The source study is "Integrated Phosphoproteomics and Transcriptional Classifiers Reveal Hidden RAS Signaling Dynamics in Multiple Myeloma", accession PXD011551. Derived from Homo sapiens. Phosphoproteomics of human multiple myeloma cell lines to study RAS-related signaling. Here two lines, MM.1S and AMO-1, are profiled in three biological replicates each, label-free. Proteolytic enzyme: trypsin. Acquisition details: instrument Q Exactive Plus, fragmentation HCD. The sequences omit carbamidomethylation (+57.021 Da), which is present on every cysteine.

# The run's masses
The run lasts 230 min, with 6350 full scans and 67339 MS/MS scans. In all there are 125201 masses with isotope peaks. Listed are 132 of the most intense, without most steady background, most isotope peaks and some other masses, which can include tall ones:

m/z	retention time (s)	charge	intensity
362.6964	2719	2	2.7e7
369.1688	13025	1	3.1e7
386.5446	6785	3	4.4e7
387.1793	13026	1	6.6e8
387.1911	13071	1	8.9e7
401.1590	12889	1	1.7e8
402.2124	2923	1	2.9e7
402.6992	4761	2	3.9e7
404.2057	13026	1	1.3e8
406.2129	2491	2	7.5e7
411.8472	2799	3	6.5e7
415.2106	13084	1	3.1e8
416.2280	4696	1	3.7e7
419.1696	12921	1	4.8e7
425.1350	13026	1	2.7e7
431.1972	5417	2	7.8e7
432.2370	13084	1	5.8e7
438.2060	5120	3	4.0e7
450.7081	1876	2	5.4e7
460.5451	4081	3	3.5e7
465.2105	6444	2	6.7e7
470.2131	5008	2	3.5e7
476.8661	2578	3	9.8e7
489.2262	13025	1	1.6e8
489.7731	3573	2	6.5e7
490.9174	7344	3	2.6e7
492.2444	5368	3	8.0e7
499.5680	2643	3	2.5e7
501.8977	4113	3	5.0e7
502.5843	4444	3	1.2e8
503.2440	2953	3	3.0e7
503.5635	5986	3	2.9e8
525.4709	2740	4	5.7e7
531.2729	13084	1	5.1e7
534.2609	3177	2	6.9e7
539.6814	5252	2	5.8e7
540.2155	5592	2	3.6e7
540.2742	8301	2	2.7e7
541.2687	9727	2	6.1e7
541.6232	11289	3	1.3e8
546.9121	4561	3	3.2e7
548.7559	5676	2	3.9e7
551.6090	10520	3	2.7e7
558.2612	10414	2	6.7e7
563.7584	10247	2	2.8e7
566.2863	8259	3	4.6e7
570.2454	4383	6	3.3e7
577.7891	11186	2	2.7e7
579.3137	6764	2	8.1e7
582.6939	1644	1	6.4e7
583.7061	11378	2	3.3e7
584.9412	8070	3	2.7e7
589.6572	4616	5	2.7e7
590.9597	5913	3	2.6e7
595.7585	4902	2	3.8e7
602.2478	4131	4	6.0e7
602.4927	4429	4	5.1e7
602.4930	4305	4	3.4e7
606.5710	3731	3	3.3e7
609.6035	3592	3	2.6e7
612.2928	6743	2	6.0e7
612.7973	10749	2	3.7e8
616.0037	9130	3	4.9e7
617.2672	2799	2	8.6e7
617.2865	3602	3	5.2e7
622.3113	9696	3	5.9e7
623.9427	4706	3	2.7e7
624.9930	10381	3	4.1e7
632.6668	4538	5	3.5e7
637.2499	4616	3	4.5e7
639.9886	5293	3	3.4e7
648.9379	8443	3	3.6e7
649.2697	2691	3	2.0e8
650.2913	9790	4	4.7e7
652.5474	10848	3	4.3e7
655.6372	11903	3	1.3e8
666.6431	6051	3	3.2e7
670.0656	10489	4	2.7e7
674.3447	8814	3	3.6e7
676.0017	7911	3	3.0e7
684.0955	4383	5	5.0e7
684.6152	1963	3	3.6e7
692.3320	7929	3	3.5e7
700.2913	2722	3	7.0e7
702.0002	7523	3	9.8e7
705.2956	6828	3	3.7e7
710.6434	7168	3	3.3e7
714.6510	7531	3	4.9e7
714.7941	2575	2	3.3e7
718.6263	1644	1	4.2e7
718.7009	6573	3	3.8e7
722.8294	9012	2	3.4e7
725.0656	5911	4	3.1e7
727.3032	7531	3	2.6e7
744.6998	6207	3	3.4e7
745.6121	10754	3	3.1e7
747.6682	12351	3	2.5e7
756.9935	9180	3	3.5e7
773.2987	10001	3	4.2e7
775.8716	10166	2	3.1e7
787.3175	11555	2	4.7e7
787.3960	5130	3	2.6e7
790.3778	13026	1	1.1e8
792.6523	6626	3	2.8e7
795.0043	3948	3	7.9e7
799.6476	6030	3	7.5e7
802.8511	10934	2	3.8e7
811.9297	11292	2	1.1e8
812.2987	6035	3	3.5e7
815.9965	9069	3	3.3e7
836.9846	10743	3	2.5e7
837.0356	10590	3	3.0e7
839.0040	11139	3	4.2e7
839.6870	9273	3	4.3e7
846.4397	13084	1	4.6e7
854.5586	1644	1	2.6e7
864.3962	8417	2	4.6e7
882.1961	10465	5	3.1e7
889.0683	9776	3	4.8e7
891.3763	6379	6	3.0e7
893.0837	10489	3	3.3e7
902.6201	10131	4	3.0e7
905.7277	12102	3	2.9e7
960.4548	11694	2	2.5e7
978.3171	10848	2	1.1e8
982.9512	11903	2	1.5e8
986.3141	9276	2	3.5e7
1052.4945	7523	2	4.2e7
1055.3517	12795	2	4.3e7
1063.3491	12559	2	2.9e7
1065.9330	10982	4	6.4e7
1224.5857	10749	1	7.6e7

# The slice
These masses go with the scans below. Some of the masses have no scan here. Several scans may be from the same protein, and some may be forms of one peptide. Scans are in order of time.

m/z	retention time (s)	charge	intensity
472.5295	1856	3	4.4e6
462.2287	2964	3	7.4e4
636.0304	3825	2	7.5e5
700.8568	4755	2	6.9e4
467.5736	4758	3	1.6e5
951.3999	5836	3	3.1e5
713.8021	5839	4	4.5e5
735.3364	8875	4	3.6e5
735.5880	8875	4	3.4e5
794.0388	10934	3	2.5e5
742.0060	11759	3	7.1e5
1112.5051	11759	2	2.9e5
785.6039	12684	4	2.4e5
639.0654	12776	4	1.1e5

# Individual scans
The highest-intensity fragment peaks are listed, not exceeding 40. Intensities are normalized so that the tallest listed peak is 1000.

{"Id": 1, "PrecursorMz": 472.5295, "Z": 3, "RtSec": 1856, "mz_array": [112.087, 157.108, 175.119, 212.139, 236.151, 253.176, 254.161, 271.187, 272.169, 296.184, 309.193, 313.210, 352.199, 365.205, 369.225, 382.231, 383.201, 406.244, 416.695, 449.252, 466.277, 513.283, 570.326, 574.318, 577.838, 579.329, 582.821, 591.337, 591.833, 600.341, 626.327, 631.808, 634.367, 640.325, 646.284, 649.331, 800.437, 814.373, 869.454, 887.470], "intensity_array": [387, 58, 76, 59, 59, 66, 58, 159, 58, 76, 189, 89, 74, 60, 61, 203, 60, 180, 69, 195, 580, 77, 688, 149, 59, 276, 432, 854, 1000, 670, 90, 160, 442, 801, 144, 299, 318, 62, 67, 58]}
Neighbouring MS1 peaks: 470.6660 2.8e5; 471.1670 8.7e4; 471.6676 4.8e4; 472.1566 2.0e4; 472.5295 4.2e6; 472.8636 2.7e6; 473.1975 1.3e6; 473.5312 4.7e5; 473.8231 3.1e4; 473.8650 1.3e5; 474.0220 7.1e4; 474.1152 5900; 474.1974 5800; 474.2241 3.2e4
Peak assignments: -
Proposed peptide: not identified

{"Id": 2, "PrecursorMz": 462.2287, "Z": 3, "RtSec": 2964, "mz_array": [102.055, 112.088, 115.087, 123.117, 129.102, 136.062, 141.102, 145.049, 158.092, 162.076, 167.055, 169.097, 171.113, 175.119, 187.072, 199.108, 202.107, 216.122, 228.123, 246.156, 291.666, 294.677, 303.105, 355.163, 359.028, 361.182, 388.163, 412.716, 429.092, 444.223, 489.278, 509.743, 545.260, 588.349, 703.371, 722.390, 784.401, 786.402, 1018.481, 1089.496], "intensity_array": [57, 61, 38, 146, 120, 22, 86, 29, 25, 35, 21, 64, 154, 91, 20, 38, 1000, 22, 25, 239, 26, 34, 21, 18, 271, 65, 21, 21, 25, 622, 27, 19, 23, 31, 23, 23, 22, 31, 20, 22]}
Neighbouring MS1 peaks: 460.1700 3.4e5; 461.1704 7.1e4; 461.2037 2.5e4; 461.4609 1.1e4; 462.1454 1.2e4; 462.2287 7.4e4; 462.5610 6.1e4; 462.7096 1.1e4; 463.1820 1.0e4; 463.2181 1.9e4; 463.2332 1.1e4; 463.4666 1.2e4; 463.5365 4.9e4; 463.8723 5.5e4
Peak assignments: y1 (175.119), y2 (246.156), y3 (361.182), y4 (489.278), y5 (588.349), y5(2+) (294.677), y6 (703.371), y9 (1018.481), y9(2+) (509.743), y10(2+) (545.260), b2 (199.108), y1-17 (158.092), a2 (171.113), internal PAGE (355.163), imm. E (102.055), imm. R-17 (112.088)
Proposed peptide: PTPAGEEDVKDAR (98%)
Protein: Glutamate-rich protein 1 (ERICH1, Q86X53)

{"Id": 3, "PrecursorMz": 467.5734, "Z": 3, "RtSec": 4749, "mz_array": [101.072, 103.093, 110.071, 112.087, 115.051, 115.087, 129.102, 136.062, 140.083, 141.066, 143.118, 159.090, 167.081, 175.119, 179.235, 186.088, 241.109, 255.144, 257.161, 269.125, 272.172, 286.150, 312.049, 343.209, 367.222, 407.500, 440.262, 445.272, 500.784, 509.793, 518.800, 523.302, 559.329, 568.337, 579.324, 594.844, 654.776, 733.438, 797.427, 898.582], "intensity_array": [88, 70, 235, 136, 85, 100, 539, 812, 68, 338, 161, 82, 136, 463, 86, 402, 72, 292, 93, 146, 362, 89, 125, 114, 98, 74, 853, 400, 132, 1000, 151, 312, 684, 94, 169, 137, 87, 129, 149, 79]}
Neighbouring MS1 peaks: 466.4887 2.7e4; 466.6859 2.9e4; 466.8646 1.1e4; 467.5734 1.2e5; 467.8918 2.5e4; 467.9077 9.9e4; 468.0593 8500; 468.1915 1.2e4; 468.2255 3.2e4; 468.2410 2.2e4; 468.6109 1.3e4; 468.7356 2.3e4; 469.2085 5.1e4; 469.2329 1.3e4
Peak assignments: y1 (175.119), y2 (272.172), y3 (343.209), y4 (440.262), b2 (115.051), b3 (186.088), y2-17 (255.144), y5-98 (523.302), y7-98 (733.438), y7-98(2+) (367.222), y8-98(2+) (445.272), y9-98(2+) (509.793), y10-98(2+) (559.329), y11-98(2+) (594.844), internal ER (286.150), imm. R-17 (112.087)
Proposed peptide: GGAVERPLT(+79.97)PAPR (99%)
Protein: Trinucleotide repeat-containing gene 18 protein (TNRC18, O15417)

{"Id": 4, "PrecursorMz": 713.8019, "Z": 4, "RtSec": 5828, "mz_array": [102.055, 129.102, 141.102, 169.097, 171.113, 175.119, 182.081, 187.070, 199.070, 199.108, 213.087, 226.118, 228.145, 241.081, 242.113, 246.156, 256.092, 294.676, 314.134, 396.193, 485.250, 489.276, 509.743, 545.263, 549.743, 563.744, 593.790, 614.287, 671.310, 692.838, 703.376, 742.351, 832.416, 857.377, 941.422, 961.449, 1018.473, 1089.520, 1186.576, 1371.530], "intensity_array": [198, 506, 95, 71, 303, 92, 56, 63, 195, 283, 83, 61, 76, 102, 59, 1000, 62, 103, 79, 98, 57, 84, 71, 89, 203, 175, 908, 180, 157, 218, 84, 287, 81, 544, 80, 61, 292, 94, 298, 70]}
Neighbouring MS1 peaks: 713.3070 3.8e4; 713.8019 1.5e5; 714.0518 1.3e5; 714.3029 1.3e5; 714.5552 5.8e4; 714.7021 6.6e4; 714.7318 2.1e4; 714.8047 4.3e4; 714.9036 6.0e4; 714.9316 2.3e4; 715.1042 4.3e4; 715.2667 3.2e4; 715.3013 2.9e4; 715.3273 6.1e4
Against scan 2, the neutral mass is about 1467.51 Da heavier. Shared peaks include that scan's y1, y2, y4, y5(2+), y6, y9, y9(2+) and y10(2+).
Peak assignments: y1 (175.119), y2 (246.156), y4 (489.276), y5(2+) (294.676), y6 (703.376), y7 (832.416), y8 (961.449), y9 (1018.473), y9(2+) (509.743), y10 (1089.520), y10(2+) (545.263), y11 (1186.576), y11(2+) (593.790), y11(3+) (396.193), y13(2+) (692.838), b2 (228.145), b4 (485.250), b5 (614.287), b6 (671.310), b7 (742.351), b8 (857.377), b11-98(2+) (563.744), internal PA-28 (141.102), internal PA (169.097), internal PT-28 (171.113), internal EG (187.070), internal PT (199.108), internal DP (213.087), internal PAG (226.118), internal DPT (314.134), imm. E (102.055)
Proposed peptide: ARQEEGADAS(+79.97)EEDPTPAGEEDVKDAR (98%)
Protein: Glutamate-rich protein 1 (ERICH1, Q86X53)

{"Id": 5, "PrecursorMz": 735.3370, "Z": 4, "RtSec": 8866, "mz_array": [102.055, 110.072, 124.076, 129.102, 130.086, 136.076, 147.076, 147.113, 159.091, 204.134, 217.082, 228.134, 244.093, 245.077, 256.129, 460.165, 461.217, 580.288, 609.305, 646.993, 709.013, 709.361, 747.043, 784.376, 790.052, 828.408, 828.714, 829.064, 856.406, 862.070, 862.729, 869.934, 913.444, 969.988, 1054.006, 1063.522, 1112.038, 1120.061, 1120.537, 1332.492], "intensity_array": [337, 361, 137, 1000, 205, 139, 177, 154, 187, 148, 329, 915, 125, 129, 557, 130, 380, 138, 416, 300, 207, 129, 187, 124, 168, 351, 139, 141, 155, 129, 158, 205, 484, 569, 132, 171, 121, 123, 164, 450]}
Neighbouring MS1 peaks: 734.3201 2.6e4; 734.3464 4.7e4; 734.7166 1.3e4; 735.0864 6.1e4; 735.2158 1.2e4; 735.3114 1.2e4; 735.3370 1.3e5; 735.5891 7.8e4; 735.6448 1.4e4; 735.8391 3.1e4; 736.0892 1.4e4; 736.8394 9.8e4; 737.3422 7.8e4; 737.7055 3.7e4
Peak assignments: y1 (147.113), y2 (204.134), y4 (461.217), y17(2+) (869.934), y17(3+) (580.288), y18(2+) (913.444), y18(3+) (609.305), y19(2+) (969.988), y19(3+) (646.993), y20(3+) (709.013), y21(2+) (1120.061), y21(3+) (747.043), y22(3+) (790.052), y23(3+) (828.408), y24(3+) (862.070), y1-18 (129.102), y1-17 (130.086), b3-98 (256.129), internal TD (217.082), internal EN (244.093), internal DE (245.077), internal TDEN (460.165), imm. E (102.055), imm. W (159.091)
Proposed peptide: SS(+79.97)VTDENWLSPRPASGPSSRPTSPCGK selected as M+1 (55%) / S(+79.97)SVTDENWLSPRPASGPSSRPTSPCGK selected as M+1 (30%)
Protein: Nuclear factor of activated T-cells, cytoplasmic 3 (NFATC3, Q12968)

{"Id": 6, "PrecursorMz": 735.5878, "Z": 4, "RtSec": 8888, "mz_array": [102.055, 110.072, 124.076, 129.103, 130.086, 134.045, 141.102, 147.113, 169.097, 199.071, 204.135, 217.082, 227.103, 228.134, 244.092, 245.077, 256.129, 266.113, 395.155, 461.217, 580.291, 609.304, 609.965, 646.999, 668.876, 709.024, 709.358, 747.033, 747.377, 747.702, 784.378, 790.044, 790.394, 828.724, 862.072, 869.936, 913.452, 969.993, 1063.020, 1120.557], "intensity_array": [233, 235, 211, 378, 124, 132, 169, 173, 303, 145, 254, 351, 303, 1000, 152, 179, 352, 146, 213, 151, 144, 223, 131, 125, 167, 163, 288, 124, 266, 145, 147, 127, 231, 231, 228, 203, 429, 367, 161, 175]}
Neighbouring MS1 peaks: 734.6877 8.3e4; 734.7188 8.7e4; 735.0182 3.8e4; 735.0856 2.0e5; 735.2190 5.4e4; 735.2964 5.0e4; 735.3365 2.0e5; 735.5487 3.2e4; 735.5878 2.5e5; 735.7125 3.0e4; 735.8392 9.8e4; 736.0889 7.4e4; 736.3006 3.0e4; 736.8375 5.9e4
Peak assignments: y1 (147.113), y2 (204.135), y4 (461.217), y17(2+) (869.936), y17(3+) (580.291), y18(2+) (913.452), y18(3+) (609.304), y19(2+) (969.993), y19(3+) (646.999), y20(3+) (709.024), y21(3+) (747.033), y24(3+) (862.072), y1-18 (129.103), y1-17 (130.086), y5-17(2+) (266.113), b3-98 (256.129), imm. E (102.055), y20(3+) M+1 (709.358)
Proposed peptide: SS(+79.97)VTDENWLSPRPASGPSSRPTSPCGK selected as M+2 (55%) / S(+79.97)SVTDENWLSPRPASGPSSRPTSPCGK selected as M+2 (30%)
Protein: Nuclear factor of activated T-cells, cytoplasmic 3 (NFATC3, Q12968)

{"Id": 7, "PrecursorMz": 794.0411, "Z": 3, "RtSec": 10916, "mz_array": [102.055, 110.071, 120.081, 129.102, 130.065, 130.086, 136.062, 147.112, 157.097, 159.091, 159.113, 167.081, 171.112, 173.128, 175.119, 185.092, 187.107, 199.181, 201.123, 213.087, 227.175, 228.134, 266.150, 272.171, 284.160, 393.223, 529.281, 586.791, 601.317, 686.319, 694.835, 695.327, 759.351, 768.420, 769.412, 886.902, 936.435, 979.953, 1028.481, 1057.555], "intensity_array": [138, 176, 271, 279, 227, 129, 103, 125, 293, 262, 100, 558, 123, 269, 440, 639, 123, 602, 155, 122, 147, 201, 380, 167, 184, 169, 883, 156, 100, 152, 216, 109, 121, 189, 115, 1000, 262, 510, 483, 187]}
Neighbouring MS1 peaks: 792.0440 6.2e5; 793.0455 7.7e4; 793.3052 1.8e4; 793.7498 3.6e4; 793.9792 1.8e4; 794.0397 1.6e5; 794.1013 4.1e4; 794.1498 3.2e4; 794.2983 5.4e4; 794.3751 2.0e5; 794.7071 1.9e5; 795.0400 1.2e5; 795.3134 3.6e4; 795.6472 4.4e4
Peak assignments: y1 (175.119), y6(2+) (393.223), y10 (1057.555), y10(2+) (529.281), y11(2+) (586.791), y13(2+) (694.835), y14(2+) (759.351), b2 (227.175), y6-17 (768.420), y13-17(2+) (686.319), y16-98(2+) (886.902), y17-98(2+) (936.435), y18-98(2+) (979.953), y19-98(2+) (1028.481), a2 (199.181), internal PS-28 (157.097), internal SV-28 (159.113), internal PS-18 (167.081), internal PS (185.092), internal SV (187.107), internal PSV-18 (266.150), internal PSV (284.160), imm. E (102.055), imm. W (159.091)
Proposed peptide: LLPSVWS(+79.97)ESEDGAGSPPPYRR (99%)
Protein: Methyl-CpG-binding domain protein 1 (MBD1, Q9UIS9)

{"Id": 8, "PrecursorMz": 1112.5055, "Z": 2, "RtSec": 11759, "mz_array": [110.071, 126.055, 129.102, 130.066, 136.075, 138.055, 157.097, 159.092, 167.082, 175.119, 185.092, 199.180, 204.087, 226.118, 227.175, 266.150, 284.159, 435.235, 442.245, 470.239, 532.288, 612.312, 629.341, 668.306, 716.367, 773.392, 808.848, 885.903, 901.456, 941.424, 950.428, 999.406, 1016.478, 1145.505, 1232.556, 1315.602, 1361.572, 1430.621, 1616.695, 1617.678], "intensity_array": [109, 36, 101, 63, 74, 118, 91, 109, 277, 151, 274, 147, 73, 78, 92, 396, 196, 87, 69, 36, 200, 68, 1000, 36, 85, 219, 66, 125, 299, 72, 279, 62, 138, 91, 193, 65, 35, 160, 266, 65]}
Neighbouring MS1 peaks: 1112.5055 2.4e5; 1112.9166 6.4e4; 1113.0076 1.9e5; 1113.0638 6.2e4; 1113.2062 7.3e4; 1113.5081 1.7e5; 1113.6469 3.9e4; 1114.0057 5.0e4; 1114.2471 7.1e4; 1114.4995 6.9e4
Relative to scan 7, this peptide measures about 156.11 Da lighter. The peaks in common include that scan's b2 and y1. Moved by the same mass: scan 7's y10 to 901.456 (y9 here).
Peak assignments: y1 (175.119), y3 (435.235), y4 (532.288), y5 (629.341), y6 (716.367), y7 (773.392), y9 (901.456), y10 (1016.478), y11 (1145.505), y12 (1232.556), y18(2+) (999.406), b2 (227.175), y5-17 (612.312), y14-98 (1430.621), y15-98 (1616.695), y15-98(2+) (808.848), y18-98(2+) (950.428), a2 (199.180), internal PS-28 (157.097), internal PS-18 (167.082), internal PS (185.092), internal PSV-18 (266.150), internal PSV (284.159), internal PSVW (470.239), imm. Y (136.075), imm. W (159.092)
Proposed peptide: LLPSVWS(+79.97)ESEDGAGSPPPYR (98%)
Protein: Methyl-CpG-binding domain protein 1 (MBD1, Q9UIS9)

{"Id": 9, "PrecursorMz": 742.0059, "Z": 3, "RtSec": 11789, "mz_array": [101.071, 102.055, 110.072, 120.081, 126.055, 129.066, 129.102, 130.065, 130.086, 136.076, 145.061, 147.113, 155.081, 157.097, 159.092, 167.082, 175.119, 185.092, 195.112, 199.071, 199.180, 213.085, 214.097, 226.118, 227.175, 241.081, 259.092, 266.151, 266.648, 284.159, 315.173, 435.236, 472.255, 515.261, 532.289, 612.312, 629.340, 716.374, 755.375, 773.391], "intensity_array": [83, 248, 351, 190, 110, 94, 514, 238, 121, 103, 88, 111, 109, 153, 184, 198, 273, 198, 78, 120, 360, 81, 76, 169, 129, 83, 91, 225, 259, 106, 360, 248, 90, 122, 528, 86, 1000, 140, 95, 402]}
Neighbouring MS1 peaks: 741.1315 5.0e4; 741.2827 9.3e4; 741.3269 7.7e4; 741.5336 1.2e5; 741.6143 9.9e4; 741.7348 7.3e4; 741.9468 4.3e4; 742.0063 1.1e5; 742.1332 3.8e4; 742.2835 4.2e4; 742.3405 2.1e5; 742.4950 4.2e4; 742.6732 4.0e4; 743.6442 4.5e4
Peak assignments: y1 (175.119), y3 (435.236), y4 (532.289), y4(2+) (266.648), y5 (629.340), y5(2+) (315.173), y6 (716.374), y7 (773.391), b2 (227.175), y4-17 (515.261), y5-17 (612.312), y7-18 (755.375), a2 (199.180), internal GA-28 (101.071), internal GA (129.066), internal GS (145.061), internal PS-28 (157.097), internal PS-18 (167.082), internal PS (185.092), internal PP (195.112), internal PSV-18 (266.151), internal PSV (284.159), imm. E (102.055), imm. Y (136.076), imm. W (159.092)
Proposed peptide: LLPSVWSES(+79.97)EDGAGSPPPYR (40%) / LLPS(+79.97)VWSESEDGAGSPPPYR (25%) / LLPSVWS(+79.97)ESEDGAGSPPPYR (25%)
Protein: Methyl-CpG-binding domain protein 1 (MBD1, Q9UIS9)

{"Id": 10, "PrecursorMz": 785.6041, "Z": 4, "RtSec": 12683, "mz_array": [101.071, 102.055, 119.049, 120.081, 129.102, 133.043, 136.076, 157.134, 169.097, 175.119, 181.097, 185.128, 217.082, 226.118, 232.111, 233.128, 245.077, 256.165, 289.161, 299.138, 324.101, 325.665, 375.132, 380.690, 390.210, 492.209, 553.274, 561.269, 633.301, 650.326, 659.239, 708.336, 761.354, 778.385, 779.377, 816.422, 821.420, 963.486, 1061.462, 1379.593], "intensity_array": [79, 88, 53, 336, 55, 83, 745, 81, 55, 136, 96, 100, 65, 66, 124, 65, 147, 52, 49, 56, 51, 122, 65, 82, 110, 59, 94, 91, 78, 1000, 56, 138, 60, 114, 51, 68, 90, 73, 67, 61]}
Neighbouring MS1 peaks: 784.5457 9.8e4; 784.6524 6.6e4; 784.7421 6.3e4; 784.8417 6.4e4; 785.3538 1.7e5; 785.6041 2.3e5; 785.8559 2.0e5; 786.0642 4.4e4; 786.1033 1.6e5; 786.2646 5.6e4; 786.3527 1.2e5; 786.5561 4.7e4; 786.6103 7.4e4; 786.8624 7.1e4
Peak assignments: y1 (175.119), y2 (289.161), y3 (390.210), y4 (553.274), y5 (650.326), y5(2+) (325.665), y6 (778.385), y11 (1379.593), b2 (185.128), b3 (256.165), b10 (1061.462), y5-17 (633.301), y6-17 (761.354), y6-18(2+) (380.690), b9-98 (816.422), b10-98 (963.486), a2 (157.134), internal AP (169.097), internal DE-28 (217.082), internal QP (226.118), internal DE (245.077), internal YC (324.101), internal CVD (375.132), internal PS(+79.97)PPAE (659.239), imm. Q (101.071), imm. E (102.055), imm. F (120.081), imm. C(cam) (133.043), imm. Y (136.076)
Proposed peptide: ALAPS(+79.97)PPAEFIYYCVDEDELQPYTNR selected as M+1 (85%)
Protein: Methyl-CpG-binding domain protein 1 (MBD1, Q9UIS9)

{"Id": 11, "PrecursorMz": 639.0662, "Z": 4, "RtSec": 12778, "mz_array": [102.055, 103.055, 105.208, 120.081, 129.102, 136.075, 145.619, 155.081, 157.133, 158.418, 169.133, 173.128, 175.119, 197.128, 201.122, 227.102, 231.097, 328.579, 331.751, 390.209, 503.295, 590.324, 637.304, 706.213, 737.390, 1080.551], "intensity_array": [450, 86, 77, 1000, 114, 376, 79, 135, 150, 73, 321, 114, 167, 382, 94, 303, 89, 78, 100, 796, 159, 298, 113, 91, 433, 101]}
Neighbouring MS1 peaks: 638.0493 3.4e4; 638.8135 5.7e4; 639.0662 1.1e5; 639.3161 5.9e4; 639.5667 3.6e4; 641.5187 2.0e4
Peak assignments: y1 (175.119), y4 (390.209), y5 (503.295), y6 (590.324), y7 (737.390), y10 (1080.551), a2 (157.133), internal PV-28 (169.133), internal SL-28 (173.128), internal PV (197.128), internal SL (201.122), internal PE (227.102), internal TE (231.097), imm. E (102.055), imm. F (120.081)
Proposed peptide: LAPEEEAGGAGT(+79.97)PVITEIFSLGGTR selected as M+1 (70%) / LAPEEEAGGAGTPVIT(+79.97)EIFSLGGTR selected as M+1 (20%)
Protein: Methyl-CpG-binding domain protein 1 (MBD1, Q9UIS9)

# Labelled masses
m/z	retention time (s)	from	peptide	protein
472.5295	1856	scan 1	unknown	-
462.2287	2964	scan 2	PTPAGEEDVKDAR	ERICH1
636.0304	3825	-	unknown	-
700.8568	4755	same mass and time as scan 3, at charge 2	GGAVERPLT(+79.97)PAPR	TNRC18
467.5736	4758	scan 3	GGAVERPLT(+79.97)PAPR	TNRC18
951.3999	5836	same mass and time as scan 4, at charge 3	ARQEEGADAS(+79.97)EEDPTPAGEEDVKDAR	ERICH1
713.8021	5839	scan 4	ARQEEGADAS(+79.97)EEDPTPAGEEDVKDAR	ERICH1
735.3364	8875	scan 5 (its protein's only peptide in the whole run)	SS(+79.97)VTDENWLSPRPASGPSSRPTSPCGK selected as M+1 (site uncertain)	NFATC3 (rests on one peptide)
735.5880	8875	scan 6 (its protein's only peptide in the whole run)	SS(+79.97)VTDENWLSPRPASGPSSRPTSPCGK selected as M+2 (site uncertain)	NFATC3 (rests on one peptide)
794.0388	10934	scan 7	LLPSVWS(+79.97)ESEDGAGSPPPYRR	MBD1
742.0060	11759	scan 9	LLPSVWSES(+79.97)EDGAGSPPPYR (site uncertain)	MBD1
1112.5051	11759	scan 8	LLPSVWS(+79.97)ESEDGAGSPPPYR	MBD1
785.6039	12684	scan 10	ALAPS(+79.97)PPAEFIYYCVDEDELQPYTNR selected as M+1	MBD1
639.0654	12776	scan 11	LAPEEEAGGAGT(+79.97)PVITEIFSLGGTR selected as M+1 (site uncertain)	MBD1

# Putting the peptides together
- Scans 2 and 4: 2 peptides of Glutamate-rich protein 1 (ERICH1, Q86X53). These scans cover residues 245-270 of its 443 residues.
- Scans 7, 8, 9, 10 and 11: 4 peptides of Methyl-CpG-binding domain protein 1 (MBD1, Q9UIS9). These scans cover residues 307-332, 385-405 and 559-583 of its 605 residues.